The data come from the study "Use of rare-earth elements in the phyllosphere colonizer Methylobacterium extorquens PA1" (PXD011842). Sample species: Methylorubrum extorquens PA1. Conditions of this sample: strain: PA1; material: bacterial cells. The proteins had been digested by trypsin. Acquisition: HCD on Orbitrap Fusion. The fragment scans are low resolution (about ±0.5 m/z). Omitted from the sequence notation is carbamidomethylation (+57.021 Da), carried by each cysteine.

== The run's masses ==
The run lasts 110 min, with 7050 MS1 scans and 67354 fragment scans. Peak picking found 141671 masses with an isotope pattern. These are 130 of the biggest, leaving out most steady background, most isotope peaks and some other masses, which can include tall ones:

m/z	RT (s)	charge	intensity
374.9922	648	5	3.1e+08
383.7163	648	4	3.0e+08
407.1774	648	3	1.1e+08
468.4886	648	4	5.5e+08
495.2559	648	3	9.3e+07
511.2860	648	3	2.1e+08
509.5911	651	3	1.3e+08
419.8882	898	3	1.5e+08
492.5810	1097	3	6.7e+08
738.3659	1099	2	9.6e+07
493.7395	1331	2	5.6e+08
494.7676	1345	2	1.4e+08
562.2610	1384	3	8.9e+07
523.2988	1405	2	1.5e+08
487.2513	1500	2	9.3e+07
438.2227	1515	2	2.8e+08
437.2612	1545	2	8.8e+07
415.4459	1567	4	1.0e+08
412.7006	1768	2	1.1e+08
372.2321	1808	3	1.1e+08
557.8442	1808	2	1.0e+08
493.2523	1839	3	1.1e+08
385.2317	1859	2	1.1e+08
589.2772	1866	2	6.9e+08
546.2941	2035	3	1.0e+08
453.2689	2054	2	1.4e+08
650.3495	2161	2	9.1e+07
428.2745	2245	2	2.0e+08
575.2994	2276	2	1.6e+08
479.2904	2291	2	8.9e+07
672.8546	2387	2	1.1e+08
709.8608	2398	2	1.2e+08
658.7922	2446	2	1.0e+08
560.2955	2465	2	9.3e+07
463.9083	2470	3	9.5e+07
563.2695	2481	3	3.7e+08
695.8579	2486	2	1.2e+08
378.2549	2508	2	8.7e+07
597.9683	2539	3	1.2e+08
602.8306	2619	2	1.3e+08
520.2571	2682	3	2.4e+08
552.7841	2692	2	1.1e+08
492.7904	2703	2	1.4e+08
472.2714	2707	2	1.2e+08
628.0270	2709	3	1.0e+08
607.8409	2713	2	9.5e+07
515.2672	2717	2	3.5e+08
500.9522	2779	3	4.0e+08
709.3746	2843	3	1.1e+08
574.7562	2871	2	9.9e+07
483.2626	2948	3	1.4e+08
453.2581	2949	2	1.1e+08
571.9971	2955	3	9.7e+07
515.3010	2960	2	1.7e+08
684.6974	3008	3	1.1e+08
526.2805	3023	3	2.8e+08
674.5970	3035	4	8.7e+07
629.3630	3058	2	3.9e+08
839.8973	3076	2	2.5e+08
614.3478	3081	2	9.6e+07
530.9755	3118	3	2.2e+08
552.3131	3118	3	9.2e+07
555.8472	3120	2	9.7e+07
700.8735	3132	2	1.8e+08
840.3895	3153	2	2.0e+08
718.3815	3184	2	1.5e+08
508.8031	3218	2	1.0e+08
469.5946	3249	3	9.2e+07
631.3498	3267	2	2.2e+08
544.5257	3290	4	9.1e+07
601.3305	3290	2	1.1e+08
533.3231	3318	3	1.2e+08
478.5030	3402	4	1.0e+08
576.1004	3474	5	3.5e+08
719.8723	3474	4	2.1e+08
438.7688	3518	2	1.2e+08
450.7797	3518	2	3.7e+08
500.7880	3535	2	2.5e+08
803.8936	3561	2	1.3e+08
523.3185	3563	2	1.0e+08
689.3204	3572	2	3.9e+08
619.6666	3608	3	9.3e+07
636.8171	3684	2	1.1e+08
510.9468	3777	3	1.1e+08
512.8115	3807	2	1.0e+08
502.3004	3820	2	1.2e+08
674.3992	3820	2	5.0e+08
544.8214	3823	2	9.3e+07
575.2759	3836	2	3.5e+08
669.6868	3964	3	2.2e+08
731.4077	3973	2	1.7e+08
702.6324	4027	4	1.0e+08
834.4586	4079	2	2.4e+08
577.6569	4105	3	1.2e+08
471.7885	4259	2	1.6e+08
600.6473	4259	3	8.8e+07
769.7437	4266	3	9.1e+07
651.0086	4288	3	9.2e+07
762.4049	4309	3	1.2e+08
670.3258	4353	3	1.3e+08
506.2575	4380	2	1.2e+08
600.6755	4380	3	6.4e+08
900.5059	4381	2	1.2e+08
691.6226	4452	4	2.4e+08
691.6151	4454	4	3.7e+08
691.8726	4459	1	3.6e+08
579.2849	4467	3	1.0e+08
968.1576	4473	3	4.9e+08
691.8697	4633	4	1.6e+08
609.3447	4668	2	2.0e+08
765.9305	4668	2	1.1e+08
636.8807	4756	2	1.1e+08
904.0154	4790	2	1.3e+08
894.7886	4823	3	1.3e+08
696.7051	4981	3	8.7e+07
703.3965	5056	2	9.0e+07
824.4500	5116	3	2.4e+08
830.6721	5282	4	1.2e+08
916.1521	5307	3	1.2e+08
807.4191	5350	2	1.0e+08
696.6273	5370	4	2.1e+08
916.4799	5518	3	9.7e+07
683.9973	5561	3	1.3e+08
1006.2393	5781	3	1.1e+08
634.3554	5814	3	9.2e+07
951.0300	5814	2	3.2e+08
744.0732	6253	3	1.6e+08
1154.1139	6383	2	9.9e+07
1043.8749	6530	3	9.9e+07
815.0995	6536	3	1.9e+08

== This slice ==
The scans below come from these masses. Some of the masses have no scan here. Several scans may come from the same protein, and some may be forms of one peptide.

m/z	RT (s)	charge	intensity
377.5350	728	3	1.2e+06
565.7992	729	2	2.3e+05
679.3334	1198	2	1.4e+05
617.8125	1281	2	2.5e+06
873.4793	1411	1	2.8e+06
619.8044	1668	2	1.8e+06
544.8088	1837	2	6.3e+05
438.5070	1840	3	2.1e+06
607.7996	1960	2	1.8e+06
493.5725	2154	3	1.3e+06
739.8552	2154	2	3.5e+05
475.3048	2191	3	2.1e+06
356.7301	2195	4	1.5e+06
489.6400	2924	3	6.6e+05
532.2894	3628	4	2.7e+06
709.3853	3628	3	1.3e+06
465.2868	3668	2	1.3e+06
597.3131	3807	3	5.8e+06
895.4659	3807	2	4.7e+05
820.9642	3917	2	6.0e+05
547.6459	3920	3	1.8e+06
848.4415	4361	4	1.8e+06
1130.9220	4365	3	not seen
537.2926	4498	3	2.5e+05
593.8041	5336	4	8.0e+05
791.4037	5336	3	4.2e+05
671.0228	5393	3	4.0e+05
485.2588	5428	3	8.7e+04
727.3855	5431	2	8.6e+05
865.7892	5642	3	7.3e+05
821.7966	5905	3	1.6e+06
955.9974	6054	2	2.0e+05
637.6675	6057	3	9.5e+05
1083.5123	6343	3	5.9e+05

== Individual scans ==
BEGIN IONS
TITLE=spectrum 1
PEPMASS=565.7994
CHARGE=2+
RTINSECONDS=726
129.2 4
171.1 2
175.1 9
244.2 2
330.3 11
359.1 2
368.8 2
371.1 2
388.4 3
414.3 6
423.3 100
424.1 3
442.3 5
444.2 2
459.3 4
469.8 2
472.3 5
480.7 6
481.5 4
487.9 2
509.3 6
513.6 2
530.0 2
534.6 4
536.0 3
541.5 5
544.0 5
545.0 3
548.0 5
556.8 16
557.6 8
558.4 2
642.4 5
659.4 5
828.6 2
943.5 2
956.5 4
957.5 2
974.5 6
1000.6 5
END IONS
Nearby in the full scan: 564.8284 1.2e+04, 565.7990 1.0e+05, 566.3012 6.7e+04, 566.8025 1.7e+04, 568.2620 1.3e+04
Best candidate: IGDGETVAGRR - secure, 99%
Matched peaks:
  171.1 b2
  175.1 y1
  330.3 y6^2+
  388.4 y3
  423.3 y8^2+
  442.3 y4-17
  459.3 y4
  472.3 b5
  480.7 y9^2+
  509.3 y10^2+
  556.8 prec-18^2+
  557.6 prec-17^2+
  642.4 y6-17
  659.4 y6
  943.5 y9-17
  956.5 b10
  957.5 b10 M+1
  1000.6 y10-17

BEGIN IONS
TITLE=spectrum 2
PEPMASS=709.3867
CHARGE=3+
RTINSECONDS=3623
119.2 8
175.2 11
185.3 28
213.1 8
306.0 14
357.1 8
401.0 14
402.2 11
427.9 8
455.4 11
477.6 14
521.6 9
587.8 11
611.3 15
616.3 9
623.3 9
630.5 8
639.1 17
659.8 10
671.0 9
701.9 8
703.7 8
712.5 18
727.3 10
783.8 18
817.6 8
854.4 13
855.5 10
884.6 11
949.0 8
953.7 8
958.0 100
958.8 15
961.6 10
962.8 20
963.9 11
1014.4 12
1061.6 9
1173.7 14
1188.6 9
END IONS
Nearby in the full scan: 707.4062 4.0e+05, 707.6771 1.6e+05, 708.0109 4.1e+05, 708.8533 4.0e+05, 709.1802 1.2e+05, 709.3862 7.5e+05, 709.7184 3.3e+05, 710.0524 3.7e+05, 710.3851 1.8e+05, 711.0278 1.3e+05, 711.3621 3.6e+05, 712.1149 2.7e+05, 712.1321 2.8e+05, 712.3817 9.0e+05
Best candidate: VIFAQDRETLVAATHALDR - secure, 99%
Matched peaks:
  175.2 y1
  185.3 a2
  213.1 b2
  427.9 y8^2+
  477.6 y9^2+
  587.8 b10^2+
  611.3 y5
  639.1 y17^3+
  703.7 prec-18^3+
  712.5 y6
  727.3 y13^2+
  854.4 y8
  953.7 y9
  958.0 y17^2+
  1014.4 y18^2+
  1173.7 b10

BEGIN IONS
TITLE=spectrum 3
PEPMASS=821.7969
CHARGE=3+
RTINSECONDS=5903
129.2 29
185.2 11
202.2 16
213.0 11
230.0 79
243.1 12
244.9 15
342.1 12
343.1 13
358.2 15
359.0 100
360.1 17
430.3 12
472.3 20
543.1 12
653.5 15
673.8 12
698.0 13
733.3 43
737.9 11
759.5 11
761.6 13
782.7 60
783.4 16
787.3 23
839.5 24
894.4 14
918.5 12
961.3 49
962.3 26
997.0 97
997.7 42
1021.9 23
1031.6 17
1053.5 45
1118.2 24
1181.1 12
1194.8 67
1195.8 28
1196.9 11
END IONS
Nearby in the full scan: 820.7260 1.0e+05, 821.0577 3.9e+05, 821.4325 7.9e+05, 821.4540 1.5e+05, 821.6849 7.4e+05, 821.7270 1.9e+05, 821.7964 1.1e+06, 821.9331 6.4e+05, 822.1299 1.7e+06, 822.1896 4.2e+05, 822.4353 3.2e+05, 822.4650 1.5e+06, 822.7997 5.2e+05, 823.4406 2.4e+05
Best candidate: NDELADEIVAAKPENLLVVAVLK - secure, 99%
Matched peaks:
  129.2 y1-18
  202.2 a2
  213.0 b2-17
  230.0 b2
  243.1 y2-17
  342.1 b3-17
  359.0 b3 or y3
  430.3 y4
  472.3 b4
  543.1 b5
  733.3 y14^2+
  782.7 y15^2+
  787.3 b7
  839.5 y16^2+
  918.5 b17^2+
  961.3 y18^2+
  997.0 y19^2+
  1053.5 y20^2+ or b20^2+
  1194.8 y11
  1195.8 y11 M+1

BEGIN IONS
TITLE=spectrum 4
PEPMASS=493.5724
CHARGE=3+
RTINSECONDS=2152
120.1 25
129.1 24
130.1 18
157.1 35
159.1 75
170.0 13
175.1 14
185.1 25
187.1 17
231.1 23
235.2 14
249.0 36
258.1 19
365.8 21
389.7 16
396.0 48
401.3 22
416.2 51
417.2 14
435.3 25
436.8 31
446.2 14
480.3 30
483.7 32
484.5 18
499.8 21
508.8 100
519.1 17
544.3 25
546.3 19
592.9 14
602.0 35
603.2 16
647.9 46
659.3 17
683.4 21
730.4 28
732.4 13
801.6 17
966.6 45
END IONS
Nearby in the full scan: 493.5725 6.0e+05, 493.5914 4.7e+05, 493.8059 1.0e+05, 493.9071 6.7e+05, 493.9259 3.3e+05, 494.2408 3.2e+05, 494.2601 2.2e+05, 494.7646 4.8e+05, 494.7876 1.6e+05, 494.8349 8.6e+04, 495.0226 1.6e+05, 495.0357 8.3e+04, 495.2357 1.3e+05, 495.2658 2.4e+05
Best candidate: EFWGSAAADKPGSR - secure, 99%
Matched peaks:
  120.1 F immonium
  157.1 y1-18
  159.1 W immonium
  175.1 y1
  249.0 a2
  365.8 y7^2+
  401.3 y8^2+
  416.2 y4
  417.2 y4 M+1
  435.3 a3
  436.8 y9^2+
  480.3 y10^2+
  499.8 y11-18^2+
  508.8 y11^2+
  544.3 y5
  592.9 y12-18^2+
  602.0 y12^2+
  659.3 y6
  730.4 y7
  801.6 y8

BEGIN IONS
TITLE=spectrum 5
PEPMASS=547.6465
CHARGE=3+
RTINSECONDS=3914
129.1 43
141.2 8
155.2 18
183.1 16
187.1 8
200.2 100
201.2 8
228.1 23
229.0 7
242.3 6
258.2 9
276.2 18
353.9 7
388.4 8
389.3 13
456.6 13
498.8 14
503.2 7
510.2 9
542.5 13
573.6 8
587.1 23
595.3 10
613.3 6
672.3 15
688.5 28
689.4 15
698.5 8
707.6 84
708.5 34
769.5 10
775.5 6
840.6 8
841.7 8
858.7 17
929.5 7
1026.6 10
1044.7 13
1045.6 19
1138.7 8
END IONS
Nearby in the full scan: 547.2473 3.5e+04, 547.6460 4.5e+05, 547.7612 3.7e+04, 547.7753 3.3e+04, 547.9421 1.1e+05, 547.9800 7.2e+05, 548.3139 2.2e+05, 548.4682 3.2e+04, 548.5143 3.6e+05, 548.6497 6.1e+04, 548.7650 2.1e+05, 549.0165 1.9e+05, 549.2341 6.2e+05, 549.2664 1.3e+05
Best candidate: NIAGIKDAGIDALIEK - secure, 99%
Matched peaks:
  129.1 y1-18
  200.2 a2
  228.1 b2
  258.2 y2-18
  276.2 y2
  389.3 y3
  573.6 y5
  587.1 y11^2+
  672.3 y13^2+
  688.5 y6
  689.4 y6 M+1
  698.5 y14-18^2+
  707.6 y14^2+
  858.7 y8
  929.5 y9
  1026.6 y10-18
  1044.7 y10

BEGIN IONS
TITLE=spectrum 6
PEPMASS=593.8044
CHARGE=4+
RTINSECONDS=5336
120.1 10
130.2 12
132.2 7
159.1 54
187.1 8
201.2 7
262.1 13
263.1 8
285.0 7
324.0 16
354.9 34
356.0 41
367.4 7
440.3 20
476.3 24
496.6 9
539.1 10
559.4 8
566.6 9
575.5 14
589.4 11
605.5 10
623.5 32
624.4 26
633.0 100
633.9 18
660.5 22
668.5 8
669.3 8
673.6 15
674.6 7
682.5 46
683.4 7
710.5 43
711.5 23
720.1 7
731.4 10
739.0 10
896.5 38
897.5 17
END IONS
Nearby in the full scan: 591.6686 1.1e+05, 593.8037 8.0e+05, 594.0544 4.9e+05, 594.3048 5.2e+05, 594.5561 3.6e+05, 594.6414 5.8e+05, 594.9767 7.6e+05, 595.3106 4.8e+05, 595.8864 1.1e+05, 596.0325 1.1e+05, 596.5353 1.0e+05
Best candidate: WHDGKPVTVEDVIWSFDTLK - secure, 99%
Matched peaks:
  120.1 F immonium
  159.1 W immonium
  356.0 y6^2+
  476.3 y4
  575.5 b10^2+
  589.4 prec-18^4+
  605.5 y5-18
  623.5 y5
  633.0 b11^2+
  673.6 b12-18^2+
  682.5 b12^2+
  710.5 y6
  711.5 y6 M+1
  739.0 b13^2+
  896.5 y7
  897.5 y7 M+1

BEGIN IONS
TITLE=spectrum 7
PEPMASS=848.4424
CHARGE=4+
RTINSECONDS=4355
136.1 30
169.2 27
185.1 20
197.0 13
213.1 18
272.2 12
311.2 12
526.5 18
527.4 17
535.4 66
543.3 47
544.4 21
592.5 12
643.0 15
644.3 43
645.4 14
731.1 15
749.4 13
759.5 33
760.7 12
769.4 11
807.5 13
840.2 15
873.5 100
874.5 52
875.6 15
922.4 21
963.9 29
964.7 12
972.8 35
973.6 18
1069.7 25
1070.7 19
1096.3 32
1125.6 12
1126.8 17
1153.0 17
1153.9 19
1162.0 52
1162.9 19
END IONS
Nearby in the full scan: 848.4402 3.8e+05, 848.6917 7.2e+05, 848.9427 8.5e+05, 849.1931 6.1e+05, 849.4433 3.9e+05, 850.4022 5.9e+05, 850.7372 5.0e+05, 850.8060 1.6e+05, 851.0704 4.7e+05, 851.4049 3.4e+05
Best candidate: VILESVKDKLPGSVFTETYTNPVNDTPEAAR - probable, 90%
Matched peaks:
  136.1 Y immonium
  185.1 a2
  213.1 b2
  535.4 y10^2+
  543.3 y5
  544.4 y5 M+1
  592.5 y11^2+
  643.0 y12^2+ or b18-18^3+
  644.3 y6
  645.4 y6 M+1
  759.5 y7
  769.4 b7
  873.5 y8
  874.5 y8 M+1
  922.4 b17^2+
  963.9 y17^2+ or b18-18^2+
  972.8 b18^2+
  1069.7 y10
  1070.7 y10 M+1
  1125.6 b10
  1162.0 b21^2+

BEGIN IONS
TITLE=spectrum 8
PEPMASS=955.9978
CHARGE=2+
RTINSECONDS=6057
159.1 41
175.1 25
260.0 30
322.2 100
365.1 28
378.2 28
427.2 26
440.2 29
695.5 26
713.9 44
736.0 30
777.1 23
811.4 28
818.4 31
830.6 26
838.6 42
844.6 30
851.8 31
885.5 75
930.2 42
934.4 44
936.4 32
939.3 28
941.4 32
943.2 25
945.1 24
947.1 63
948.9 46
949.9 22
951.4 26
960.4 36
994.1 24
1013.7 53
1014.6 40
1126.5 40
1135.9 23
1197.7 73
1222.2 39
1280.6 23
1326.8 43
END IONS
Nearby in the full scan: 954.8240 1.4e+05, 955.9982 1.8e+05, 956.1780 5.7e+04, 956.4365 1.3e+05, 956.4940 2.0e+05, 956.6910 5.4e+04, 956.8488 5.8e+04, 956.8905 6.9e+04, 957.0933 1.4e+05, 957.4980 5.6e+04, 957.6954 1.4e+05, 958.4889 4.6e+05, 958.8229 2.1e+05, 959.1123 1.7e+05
Best candidate: DGSVLLEALKGDLYDFR - secure, 99%
Matched peaks:
  175.1 y1
  260.0 b3
  322.2 y2
  695.5 y5-18
  777.1 y13^2+
  811.4 y6-17
  885.5 y7
  947.1 prec-18^2+
  1013.7 y8
  1014.6 y8 M+1
  1126.5 y9
  1197.7 y10
  1326.8 y11

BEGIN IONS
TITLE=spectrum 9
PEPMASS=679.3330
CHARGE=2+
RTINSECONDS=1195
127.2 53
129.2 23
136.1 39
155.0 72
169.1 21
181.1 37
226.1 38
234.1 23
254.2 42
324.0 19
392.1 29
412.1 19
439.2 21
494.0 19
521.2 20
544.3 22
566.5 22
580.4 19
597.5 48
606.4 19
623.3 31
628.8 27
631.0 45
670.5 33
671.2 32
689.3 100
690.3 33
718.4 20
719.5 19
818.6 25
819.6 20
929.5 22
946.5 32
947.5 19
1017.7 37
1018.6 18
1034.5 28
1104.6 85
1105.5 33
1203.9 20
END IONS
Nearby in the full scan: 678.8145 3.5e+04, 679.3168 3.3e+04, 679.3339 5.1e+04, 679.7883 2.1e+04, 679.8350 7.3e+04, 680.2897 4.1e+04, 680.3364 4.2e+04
Best candidate: GPVSAQEPAESASK - secure, 99%
Matched peaks:
  127.2 a2
  129.2 y1-18
  155.0 b2
  226.1 a3
  234.1 y2
  254.2 b3
  392.1 y4
  412.1 b5
  521.2 y5
  670.5 prec-18^2+
  671.2 prec-17^2+
  689.3 y7
  690.3 y7 M+1
  818.6 y8
  929.5 y9-17
  946.5 y9
  947.5 y9 M+1
  1017.7 y10
  1018.6 y10 M+1
  1104.6 y11
  1105.5 y11 M+1
  1203.9 y12

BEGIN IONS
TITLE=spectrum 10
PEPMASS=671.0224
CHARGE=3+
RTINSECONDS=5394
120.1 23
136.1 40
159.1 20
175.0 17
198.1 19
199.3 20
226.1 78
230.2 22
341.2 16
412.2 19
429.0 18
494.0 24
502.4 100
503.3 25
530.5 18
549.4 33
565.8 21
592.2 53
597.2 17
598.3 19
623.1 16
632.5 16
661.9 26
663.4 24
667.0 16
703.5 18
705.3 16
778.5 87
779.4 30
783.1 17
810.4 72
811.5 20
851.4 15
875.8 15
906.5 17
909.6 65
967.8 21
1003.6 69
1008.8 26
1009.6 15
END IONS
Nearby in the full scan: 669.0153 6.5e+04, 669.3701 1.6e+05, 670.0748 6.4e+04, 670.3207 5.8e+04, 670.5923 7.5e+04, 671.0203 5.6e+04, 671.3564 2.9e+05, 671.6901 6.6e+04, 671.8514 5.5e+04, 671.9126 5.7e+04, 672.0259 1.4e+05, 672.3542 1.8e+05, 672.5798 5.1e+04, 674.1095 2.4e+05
Best candidate: [+43.0058]-ALLAHNFVVPQWSSAATR - probable, 85%
Matched peaks:
  120.1 F immonium
  159.1 W immonium
  175.0 y1
  341.2 b3
  412.2 b4
  502.4 y9^2+
  549.4 b5
  592.2 y6
  663.4 b6
  778.5 y7
  779.4 y7 M+1
  810.4 b7
  811.5 b7 M+1
  906.5 y8
  909.6 b8
  1003.6 y9
  1008.8 b9
  1009.6 b9 M+1

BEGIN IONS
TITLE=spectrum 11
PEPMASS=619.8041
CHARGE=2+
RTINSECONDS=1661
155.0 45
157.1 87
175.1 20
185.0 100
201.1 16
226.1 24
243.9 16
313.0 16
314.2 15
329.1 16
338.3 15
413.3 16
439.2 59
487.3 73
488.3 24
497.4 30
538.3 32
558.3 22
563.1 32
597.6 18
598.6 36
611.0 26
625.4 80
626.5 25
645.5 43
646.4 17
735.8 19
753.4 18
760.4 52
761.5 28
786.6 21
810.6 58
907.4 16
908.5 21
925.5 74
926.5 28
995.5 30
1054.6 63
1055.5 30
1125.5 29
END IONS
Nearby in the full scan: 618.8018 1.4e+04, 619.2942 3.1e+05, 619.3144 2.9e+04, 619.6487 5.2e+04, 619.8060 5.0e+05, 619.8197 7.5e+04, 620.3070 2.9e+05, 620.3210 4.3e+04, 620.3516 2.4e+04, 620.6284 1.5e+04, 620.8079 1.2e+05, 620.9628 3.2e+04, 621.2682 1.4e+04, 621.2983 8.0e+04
Best candidate: IAEDGQSVTYR - uncertain, 50%; alternatively LAEDGQSVTYR - uncertain, 50%
These differ only by I and L, which have the same mass.
Matched peaks under the best match:
  157.1 a2 or y1-18
  175.1 y1
  185.0 b2
  338.3 y2
  439.2 y3
  538.3 y4
  563.1 y10^2+
  611.0 prec-18^2+
  625.4 y5
  626.5 y5 M+1
  753.4 y6
  810.6 y7
  907.4 y8-18
  908.5 y8-17
  925.5 y8
  926.5 y8 M+1
  1054.6 y9
  1055.5 y9 M+1
  1125.5 y10

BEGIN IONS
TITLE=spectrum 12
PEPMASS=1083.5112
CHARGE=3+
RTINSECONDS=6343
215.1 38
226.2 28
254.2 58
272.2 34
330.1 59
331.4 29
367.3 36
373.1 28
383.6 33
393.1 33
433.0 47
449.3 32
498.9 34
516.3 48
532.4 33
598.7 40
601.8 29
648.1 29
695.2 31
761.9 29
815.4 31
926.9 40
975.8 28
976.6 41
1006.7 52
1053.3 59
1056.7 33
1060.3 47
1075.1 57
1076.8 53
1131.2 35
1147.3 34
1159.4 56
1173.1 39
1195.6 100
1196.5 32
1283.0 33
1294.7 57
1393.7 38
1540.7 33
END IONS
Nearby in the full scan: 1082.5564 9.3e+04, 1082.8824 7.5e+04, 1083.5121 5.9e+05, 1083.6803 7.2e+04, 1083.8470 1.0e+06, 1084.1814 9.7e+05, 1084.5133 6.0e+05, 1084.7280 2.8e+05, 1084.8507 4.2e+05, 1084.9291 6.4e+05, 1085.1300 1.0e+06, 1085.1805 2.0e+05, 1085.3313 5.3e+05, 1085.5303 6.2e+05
Best candidate: AVTIDADFVGFTCPDVFVVGYGMDAAHAFR - probable, 90%
Matched peaks:
  254.2 b3-18
  272.2 b3
  393.1 y3
  648.1 y12^2+
  761.9 y14-18^2+
  815.4 b8-18
  926.9 y17^2+
  1006.7 y18^2+
  1159.4 y21^2+
  1195.6 y11
  1196.5 y11 M+1
  1294.7 y12
  1393.7 y13
  1540.7 y14

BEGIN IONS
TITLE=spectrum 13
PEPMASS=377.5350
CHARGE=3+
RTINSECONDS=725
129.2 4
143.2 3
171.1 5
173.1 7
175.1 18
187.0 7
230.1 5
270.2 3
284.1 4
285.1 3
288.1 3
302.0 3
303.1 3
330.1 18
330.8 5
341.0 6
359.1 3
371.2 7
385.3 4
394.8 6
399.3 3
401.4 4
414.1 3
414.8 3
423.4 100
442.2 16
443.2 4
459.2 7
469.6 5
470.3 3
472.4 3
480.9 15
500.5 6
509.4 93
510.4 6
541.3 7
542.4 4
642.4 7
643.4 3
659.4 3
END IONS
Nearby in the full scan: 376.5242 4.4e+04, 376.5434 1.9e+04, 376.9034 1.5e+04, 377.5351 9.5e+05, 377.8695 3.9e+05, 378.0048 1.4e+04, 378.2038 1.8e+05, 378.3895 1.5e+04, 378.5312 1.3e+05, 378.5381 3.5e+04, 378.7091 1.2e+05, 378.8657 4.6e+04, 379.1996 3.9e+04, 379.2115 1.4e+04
The same neutral mass as scan 1, in a different charge state and at about the same time. Shared peaks include that scan's b2, y1, y4, y6, y6^2+, y8^2+, y9^2+ and y10^2+.
Best candidate: IGDGETVAGRR - secure, 99%
Matched peaks:
  143.2 a2
  171.1 b2
  175.1 y1
  330.1 y6^2+
  394.8 y7^2+
  423.4 y8^2+
  442.2 y4-17
  443.2 y4-17 M+1
  459.2 y4
  480.9 y9^2+
  509.4 y10^2+
  659.4 y6

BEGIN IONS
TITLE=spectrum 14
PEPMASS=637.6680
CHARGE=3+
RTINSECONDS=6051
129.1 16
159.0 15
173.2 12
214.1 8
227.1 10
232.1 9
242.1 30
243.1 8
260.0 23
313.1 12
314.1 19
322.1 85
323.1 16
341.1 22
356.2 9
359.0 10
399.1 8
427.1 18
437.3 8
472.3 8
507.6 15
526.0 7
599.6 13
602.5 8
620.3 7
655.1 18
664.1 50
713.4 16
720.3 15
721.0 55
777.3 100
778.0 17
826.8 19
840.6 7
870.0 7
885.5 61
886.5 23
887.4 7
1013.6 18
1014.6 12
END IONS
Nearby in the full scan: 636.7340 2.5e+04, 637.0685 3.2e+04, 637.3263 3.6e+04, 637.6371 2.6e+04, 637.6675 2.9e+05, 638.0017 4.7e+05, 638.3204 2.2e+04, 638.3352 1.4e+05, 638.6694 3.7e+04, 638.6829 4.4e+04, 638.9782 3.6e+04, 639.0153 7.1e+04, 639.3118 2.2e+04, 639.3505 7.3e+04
The same neutral mass as scan 8, at another charge and at about the same time. Recurring here: that scan's b3, y2, y7, y8 and y13^2+.
Best candidate: DGSVLLEALKGDLYDFR - secure, 99%
Matched peaks:
  173.2 b2
  232.1 a3
  242.1 b3-18
  260.0 b3
  322.1 y2
  341.1 b4-18
  359.0 b4
  437.3 y3
  472.3 b5
  507.6 y8^2+
  664.1 y11^2+
  713.4 y5
  720.3 y12^2+
  777.3 y13^2+
  826.8 y14^2+
  870.0 y15^2+
  885.5 y7
  886.5 y7 M+1
  1013.6 y8
  1014.6 y8 M+1

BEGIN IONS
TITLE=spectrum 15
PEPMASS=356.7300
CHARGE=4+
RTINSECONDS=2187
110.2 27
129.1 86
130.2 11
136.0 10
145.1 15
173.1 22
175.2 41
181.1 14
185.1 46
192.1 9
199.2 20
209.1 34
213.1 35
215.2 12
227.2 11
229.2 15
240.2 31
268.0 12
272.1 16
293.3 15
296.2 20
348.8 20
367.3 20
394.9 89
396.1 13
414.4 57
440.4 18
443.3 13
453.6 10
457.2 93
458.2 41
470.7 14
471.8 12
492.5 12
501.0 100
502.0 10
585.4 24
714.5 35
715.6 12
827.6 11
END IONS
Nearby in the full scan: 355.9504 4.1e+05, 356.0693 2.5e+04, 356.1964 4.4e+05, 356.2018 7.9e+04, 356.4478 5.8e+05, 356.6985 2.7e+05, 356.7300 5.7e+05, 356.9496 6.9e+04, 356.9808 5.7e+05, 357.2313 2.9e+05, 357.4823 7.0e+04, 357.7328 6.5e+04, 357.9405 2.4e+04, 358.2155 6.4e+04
Best candidate: VLTAVLLEKPGKR - secure, 99%
Matched peaks:
  175.2 y1
  185.1 a2
  213.1 b2
  229.2 y4^2+
  293.3 y5^2+
  296.2 b3-18
  348.8 y6-18^2+
  367.3 b4-18
  414.4 y7^2+
  440.4 y4-17
  457.2 y4
  470.7 y8^2+
  585.4 y5
  714.5 y6
  715.6 y6 M+1
  827.6 y7

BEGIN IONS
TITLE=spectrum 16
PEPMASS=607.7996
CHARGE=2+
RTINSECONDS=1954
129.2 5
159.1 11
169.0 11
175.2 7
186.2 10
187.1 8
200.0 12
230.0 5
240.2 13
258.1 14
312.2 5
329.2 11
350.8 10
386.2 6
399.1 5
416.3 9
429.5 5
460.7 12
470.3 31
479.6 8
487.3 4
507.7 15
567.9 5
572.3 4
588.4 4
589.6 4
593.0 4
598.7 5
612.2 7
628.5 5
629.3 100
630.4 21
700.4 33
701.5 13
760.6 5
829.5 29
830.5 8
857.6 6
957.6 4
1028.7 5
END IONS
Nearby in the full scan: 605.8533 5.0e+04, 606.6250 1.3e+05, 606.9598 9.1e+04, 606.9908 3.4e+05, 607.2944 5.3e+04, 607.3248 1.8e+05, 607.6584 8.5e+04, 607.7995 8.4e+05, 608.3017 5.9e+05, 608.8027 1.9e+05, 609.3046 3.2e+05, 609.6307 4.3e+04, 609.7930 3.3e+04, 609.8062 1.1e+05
Best candidate: VSAQEAPGNWR - secure, 99%
Matched peaks:
  169.0 b2-18
  175.2 y1
  240.2 b3-18
  258.1 b3
  350.8 y6^2+
  386.2 b4
  470.3 y8-18^2+
  479.6 y8^2+
  487.3 a5
  612.2 y5-17
  629.3 y5
  630.4 y5 M+1
  700.4 y6
  701.5 y6 M+1
  829.5 y7
  830.5 y7 M+1
  957.6 y8
  1028.7 y9

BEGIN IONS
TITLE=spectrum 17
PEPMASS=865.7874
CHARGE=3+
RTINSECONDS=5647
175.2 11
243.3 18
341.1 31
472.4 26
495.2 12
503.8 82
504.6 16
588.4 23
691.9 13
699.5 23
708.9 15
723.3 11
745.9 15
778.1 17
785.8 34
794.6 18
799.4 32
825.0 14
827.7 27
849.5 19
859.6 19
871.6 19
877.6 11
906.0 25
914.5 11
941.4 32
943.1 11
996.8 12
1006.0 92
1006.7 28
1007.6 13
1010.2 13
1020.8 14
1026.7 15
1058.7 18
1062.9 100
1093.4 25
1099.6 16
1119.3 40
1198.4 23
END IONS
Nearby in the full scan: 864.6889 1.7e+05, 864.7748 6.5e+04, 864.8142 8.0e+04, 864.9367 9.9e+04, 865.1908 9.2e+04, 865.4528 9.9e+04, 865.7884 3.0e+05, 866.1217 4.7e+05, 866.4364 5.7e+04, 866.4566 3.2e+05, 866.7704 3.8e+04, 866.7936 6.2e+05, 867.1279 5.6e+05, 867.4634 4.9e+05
Against scan 14, the neutral mass is about 684.36 Da heavier. Recurring here: scan 14's b5. Moved by the same mass, divided by the ion's charge: that scan's y2 to 1006.7 (y8 here), y8^2+ to 849.5 (y14^2+ here), y11^2+ to 1006.0 (y17^2+ here), y12^2+ to 1062.9 (y18^2+ here).
Best candidate: DGSVLLEALKGDLYDFRTENIAR - secure, 99%
Matched peaks:
  175.2 y1
  341.1 b4-18 or y3-18
  472.4 b5
  503.8 y8^2+
  699.5 y11^2+
  785.8 y13^2+
  827.7 y22^3+
  849.5 y14^2+
  859.6 y7
  906.0 y15^2+
  941.4 y16^2+
  1006.0 y17^2+
  1006.7 y8
  1007.6 y8 M+1
  1026.7 b10
  1062.9 y18^2+
  1119.3 y19^2+ or b20^2+

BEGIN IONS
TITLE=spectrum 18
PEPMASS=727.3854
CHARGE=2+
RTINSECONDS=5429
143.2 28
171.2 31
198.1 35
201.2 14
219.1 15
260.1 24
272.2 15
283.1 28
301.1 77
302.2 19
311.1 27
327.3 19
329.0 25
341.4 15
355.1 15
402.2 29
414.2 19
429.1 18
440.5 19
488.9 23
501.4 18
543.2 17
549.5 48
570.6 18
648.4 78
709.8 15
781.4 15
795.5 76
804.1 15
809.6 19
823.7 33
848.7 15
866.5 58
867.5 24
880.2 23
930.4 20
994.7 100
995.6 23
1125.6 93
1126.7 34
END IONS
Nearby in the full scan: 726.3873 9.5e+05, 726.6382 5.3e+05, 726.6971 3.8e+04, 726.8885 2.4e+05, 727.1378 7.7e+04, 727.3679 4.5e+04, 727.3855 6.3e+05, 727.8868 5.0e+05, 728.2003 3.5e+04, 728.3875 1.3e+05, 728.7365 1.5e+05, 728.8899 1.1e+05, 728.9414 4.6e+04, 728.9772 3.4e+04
Best candidate: GTGIMQAFVFNLR - secure, 99%
Matched peaks:
  198.1 b3-18
  311.1 b4-18
  402.2 y3
  549.5 y4
  648.4 y5
  795.5 y6
  866.5 y7
  867.5 y7 M+1
  994.7 y8
  995.6 y8 M+1
  1125.6 y9
  1126.7 y9 M+1

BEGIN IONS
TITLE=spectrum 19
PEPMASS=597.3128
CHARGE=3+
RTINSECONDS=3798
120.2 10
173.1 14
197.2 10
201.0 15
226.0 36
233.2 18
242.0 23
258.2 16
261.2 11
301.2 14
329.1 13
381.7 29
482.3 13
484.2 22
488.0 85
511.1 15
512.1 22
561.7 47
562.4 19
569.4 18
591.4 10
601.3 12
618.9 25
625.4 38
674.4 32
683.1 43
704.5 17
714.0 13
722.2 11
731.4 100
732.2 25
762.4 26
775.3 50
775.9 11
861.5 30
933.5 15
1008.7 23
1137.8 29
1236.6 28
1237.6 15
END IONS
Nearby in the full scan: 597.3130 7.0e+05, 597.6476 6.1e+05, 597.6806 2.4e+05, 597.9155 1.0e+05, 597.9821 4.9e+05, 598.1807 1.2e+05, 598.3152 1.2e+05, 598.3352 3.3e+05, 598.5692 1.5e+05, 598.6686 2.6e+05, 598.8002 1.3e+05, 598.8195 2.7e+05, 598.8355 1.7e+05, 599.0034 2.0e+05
Best candidate: AGLSPQVEFVHLSSYR - secure, 99%
Matched peaks:
  120.2 F immonium
  242.0 b3
  301.2 a4
  329.1 b4
  381.7 y6^2+
  488.0 y12^3+
  512.1 y4
  569.4 y9^2+
  591.4 prec-18^3+
  618.9 y10^2+
  625.4 y5
  683.1 y11^2+
  731.4 y12^2+
  762.4 y6
  775.3 y13^2+
  861.5 y7
  1008.7 y8
  1137.8 y9
  1236.6 y10
  1237.6 y10 M+1

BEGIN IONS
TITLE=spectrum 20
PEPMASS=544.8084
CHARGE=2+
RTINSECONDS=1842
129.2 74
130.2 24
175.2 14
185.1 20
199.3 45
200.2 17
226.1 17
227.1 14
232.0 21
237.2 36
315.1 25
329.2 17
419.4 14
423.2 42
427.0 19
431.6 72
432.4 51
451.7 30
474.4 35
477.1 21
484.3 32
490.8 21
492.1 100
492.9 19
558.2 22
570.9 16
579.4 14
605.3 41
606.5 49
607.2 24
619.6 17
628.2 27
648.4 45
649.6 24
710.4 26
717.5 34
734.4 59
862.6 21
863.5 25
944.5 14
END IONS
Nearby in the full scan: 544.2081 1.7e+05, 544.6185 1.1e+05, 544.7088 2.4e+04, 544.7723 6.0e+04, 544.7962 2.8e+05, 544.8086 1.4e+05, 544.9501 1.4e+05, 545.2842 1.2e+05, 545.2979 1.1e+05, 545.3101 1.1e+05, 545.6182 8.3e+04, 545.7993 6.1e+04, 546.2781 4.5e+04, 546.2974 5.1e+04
Best candidate: LIKEEFPGR - secure, 99%
Matched peaks:
  175.2 y1
  199.3 a2
  232.0 y2
  329.2 y3
  431.6 y7^2+
  484.3 b4
  605.3 y5
  734.4 y6
  862.6 y7

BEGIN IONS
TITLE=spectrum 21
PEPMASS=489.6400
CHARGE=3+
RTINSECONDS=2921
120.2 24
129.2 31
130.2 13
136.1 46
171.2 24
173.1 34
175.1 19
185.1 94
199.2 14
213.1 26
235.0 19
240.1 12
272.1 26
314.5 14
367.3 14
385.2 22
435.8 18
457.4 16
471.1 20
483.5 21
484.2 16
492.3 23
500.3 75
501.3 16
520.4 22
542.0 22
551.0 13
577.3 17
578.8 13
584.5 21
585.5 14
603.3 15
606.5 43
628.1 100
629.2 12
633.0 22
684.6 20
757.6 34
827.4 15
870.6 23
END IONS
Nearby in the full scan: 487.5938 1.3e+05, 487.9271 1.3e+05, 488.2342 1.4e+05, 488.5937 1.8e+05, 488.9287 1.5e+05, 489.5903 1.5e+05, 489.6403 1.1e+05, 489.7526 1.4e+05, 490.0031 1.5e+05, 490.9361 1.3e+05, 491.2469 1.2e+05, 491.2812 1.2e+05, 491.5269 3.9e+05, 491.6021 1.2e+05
Compared with scan 15, this peptide measures about 43.01 Da heavier. Shared peaks include that scan's b2 and y1. Shifted by that mass, divided by the ion's charge: scan 15's y4 to 500.3, y6 to 757.6, y7 to 870.6, y7^2+ to 435.8, y8^2+ to 492.3.
Best candidate: VLTAVLLEKPGK[+43.0058]R - favoured, 65%; alternatively VLTAVLLEK[+43.0058]PGKR - outside chance, 5%
The peaks do not settle the modification site.
Matched peaks under the best match:
  175.1 y1
  185.1 a2
  213.1 b2
  385.2 b4 or y3-18
  435.8 y7^2+
  484.2 b5 or b9^2+
  492.3 y8^2+
  500.3 y4
  501.3 y4 M+1
  542.0 y9^2+
  577.3 y10^2+
  628.1 y11^2+
  684.6 y12^2+
  757.6 y6
  870.6 y7

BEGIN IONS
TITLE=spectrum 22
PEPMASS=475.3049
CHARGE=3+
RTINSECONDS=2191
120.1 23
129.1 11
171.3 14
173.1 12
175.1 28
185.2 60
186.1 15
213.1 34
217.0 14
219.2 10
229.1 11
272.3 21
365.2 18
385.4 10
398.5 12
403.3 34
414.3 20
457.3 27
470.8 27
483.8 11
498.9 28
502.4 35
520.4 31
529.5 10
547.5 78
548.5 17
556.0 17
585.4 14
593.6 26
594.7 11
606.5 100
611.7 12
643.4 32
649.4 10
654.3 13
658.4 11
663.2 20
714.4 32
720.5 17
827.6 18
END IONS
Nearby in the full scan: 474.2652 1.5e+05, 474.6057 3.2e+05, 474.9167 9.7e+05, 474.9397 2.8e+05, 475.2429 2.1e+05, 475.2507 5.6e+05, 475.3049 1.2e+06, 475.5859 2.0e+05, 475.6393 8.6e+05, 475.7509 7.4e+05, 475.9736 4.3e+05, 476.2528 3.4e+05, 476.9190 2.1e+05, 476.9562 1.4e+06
The same neutral mass as scan 15, at another charge and at about the same time. Recurring here: that scan's y1, y4, y4^2+, y5, y6, y7, y7^2+ and y8^2+.
Best candidate: VLTAVLLEKPGKR - secure, 99%
Matched peaks:
  175.1 y1
  185.2 a2
  213.1 b2
  229.1 y4^2+
  385.4 b4
  414.3 y7^2+
  457.3 y4
  470.8 y8^2+
  520.4 y9^2+
  556.0 y10^2+
  585.4 y5
  606.5 y11^2+
  663.2 y12^2+
  714.4 y6
  827.6 y7

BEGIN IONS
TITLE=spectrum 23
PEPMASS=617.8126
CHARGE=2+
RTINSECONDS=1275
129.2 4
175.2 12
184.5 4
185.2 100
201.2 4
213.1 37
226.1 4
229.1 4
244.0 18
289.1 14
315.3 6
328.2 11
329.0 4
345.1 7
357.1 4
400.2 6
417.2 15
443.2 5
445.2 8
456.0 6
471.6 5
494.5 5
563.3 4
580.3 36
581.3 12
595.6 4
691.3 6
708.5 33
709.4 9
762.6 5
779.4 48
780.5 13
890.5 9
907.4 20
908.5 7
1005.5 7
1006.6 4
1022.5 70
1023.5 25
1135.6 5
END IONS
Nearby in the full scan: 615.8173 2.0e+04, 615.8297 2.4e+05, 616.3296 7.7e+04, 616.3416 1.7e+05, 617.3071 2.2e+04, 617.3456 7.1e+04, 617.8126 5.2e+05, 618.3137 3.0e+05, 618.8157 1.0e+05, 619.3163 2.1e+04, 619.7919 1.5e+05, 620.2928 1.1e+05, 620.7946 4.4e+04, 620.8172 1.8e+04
Best candidate: VIDQAQYQNR - secure, 99%
Matched peaks:
  175.2 y1
  185.2 a2
  213.1 b2
  289.1 y2
  328.2 b3
  400.2 y3-17
  417.2 y3
  563.3 y4-17
  580.3 y4
  581.3 y4 M+1
  691.3 y5-17
  708.5 y5
  709.4 y5 M+1
  779.4 y6
  780.5 y6 M+1
  907.4 y7
  908.5 y7 M+1
  1005.5 y8-17
  1006.6 y8-17 M+1
  1022.5 y8
  1023.5 y8 M+1
  1135.6 y9

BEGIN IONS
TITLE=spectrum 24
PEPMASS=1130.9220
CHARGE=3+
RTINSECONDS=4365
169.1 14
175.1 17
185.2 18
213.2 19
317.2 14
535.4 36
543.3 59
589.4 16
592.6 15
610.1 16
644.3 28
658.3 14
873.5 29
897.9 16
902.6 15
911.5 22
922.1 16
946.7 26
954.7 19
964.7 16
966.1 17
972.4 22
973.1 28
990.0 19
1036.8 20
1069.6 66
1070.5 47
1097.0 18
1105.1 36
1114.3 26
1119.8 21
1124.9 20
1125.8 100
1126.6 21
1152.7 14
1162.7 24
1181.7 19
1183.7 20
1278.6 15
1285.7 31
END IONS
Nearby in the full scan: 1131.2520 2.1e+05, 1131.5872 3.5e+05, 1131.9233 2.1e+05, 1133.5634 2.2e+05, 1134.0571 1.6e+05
The same neutral mass as scan 7, at another charge and at about the same time. Recurring here: scan 7's b10, b17^2+, y5, y6, y8, y10, y10^2+ and y11^2+.
Best candidate: VILESVKDKLPGSVFTETYTNPVNDTPEAAR - probable, 90%
Matched peaks:
  175.1 y1
  185.2 a2
  213.2 b2
  317.2 y3
  535.4 y10^2+
  543.3 y5
  592.6 y11^2+
  644.3 y6
  873.5 y8
  922.1 b17^2+
  972.4 y9 or b18^2+
  1069.6 y10
  1070.5 y10 M+1
  1105.1 b20^2+
  1125.8 b10
  1126.6 b10 M+1
  1152.7 b21-18^2+
  1183.7 y11

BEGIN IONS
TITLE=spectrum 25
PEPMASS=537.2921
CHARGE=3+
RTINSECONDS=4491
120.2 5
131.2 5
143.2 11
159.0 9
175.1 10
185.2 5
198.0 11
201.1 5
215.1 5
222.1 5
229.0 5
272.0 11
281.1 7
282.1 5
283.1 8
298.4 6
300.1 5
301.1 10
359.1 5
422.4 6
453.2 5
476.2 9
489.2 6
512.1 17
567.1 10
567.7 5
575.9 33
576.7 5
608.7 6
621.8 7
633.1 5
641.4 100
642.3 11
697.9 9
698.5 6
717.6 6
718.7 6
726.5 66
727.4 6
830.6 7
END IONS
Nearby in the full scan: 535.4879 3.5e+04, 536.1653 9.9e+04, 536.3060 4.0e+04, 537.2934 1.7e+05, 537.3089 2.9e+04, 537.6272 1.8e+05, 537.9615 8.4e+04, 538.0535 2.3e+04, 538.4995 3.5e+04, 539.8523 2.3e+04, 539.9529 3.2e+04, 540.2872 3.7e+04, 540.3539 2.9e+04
Best candidate: GTGIMQAFVFNLRR - secure, 99%
Matched peaks:
  120.2 F immonium
  159.0 b2
  175.1 y1
  198.0 b3-18
  301.1 a4
  453.2 b9^2+
  476.2 y7^2+
  512.1 y8^2+
  575.9 y9^2+
  641.4 y10^2+
  697.9 y11^2+
  718.7 b13^2+
  726.5 y12^2+

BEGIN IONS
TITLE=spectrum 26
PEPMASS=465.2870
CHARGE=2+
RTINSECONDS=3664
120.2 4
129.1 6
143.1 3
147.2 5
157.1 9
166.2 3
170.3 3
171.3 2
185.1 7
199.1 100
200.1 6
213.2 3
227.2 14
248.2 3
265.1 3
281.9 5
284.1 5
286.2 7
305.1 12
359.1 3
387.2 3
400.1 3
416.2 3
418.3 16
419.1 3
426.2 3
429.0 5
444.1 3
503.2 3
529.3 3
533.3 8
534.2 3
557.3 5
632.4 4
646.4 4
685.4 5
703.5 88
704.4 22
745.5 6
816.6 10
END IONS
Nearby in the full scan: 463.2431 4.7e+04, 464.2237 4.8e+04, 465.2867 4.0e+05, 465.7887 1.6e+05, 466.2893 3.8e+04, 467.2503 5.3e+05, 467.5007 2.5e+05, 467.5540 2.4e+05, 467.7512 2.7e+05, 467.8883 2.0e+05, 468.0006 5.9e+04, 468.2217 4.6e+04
Best candidate: LIGLDLGTK - secure, 99%
Matched peaks:
  129.1 y1-18
  147.2 y1
  199.1 a2
  227.2 b2
  248.2 y2
  284.1 b3
  305.1 y3
  418.3 y4
  419.1 y4 M+1
  533.3 y5
  534.2 y5 M+1
  646.4 y6
  685.4 y7-18
  703.5 y7
  704.4 y7 M+1
  816.6 y8

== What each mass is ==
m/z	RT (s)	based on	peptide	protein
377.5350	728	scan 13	IGDGETVAGRR	otsB
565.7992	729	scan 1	IGDGETVAGRR	otsB
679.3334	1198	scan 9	GPVSAQEPAESASK	Solute-binding protein family 5 domain-containing protein (A0A1S1P5A6)
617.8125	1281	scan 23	VIDQAQYQNR	Solute-binding protein family 5 domain-containing protein (A0A1S1P5A6)
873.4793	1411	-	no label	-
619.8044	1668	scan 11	IAEDGQSVTYR (I or L uncertain)	Solute-binding protein family 5 domain-containing protein (A0A1S1P5A6)
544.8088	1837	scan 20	LIKEEFPGR	Solute-binding protein family 5 domain-containing protein (A0A1S1P5A6)
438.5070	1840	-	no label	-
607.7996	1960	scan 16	VSAQEAPGNWR	Solute-binding protein family 5 domain-containing protein (A0A1S1P5A6)
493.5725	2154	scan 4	EFWGSAAADKPGSR	Solute-binding protein family 5 domain-containing protein (A0A1S1P5A6)
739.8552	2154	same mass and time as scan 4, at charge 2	EFWGSAAADKPGSR	Solute-binding protein family 5 domain-containing protein (A0A1S1P5A6)
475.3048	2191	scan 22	VLTAVLLEKPGKR	hpt
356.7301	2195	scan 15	VLTAVLLEKPGKR	hpt
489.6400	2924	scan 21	VLTAVLLEKPGK[+43.0058]R (uncertain)	hpt, if the peptide is right
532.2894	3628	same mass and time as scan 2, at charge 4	VIFAQDRETLVAATHALDR	Solute-binding protein family 5 domain-containing protein (A0A1S1P5A6)
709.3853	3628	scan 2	VIFAQDRETLVAATHALDR	Solute-binding protein family 5 domain-containing protein (A0A1S1P5A6)
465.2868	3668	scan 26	LIGLDLGTK	Putative pre-16S rRNA nuclease (A0A2N9ANT5)
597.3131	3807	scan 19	AGLSPQVEFVHLSSYR	hpt
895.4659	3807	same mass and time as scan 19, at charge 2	AGLSPQVEFVHLSSYR	hpt
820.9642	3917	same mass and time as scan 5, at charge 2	NIAGIKDAGIDALIEK	Solute-binding protein family 5 domain-containing protein (A0A1S1P5A6)
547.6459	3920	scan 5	NIAGIKDAGIDALIEK	Solute-binding protein family 5 domain-containing protein (A0A1S1P5A6)
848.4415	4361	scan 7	VILESVKDKLPGSVFTETYTNPVNDTPEAAR	Solute-binding protein family 5 domain-containing protein (A0A1S1P5A6)
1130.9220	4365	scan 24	VILESVKDKLPGSVFTETYTNPVNDTPEAAR	Solute-binding protein family 5 domain-containing protein (A0A1S1P5A6)
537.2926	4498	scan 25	GTGIMQAFVFNLRR	Solute-binding protein family 5 domain-containing protein (A0A1S1P5A6)
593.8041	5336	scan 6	WHDGKPVTVEDVIWSFDTLK	Solute-binding protein family 5 domain-containing protein (A0A1S1P5A6)
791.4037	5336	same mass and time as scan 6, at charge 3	WHDGKPVTVEDVIWSFDTLK	Solute-binding protein family 5 domain-containing protein (A0A1S1P5A6)
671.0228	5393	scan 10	[+43.0058]-ALLAHNFVVPQWSSAATR	Solute-binding protein family 5 domain-containing protein (A0A1S1P5A6)
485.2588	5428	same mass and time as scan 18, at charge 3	GTGIMQAFVFNLR	Solute-binding protein family 5 domain-containing protein (A0A1S1P5A6)
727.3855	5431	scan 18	GTGIMQAFVFNLR	Solute-binding protein family 5 domain-containing protein (A0A1S1P5A6)
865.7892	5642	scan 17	DGSVLLEALKGDLYDFRTENIAR	Solute-binding protein family 5 domain-containing protein (A0A1S1P5A6)
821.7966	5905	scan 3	NDELADEIVAAKPENLLVVAVLK	hpt
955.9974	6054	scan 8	DGSVLLEALKGDLYDFR	Solute-binding protein family 5 domain-containing protein (A0A1S1P5A6)
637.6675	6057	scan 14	DGSVLLEALKGDLYDFR	Solute-binding protein family 5 domain-containing protein (A0A1S1P5A6)
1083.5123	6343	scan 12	AVTIDADFVGFTCPDVFVVGYGMDAAHAFR	hpt

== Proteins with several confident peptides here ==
- Scans 2, 4, 5, 6, 7, 8, 9, 10, 11, 14, 16, 17, 18, 20, 23, 24 and 25: 15 peptides of Solute-binding protein family 5 domain-containing protein (BK022_12295, A0A1S1P5A6, Methylorubrum extorquens). These scans cover residues 24-48, 133-143, 150-169, 289-311, 328-350, 404-434, 498-507 and 532-598 of its 637 residues.
- Scans 3, 12, 15, 19 and 22: 4 peptides of Hypoxanthine phosphoribosyltransferase (hpt, A0A2N9AQD2, Methylorubrum extorquens). These scans cover residues 46-68, 84-99 and 151-193 of its 214 residues. Scan 21 may belong here too.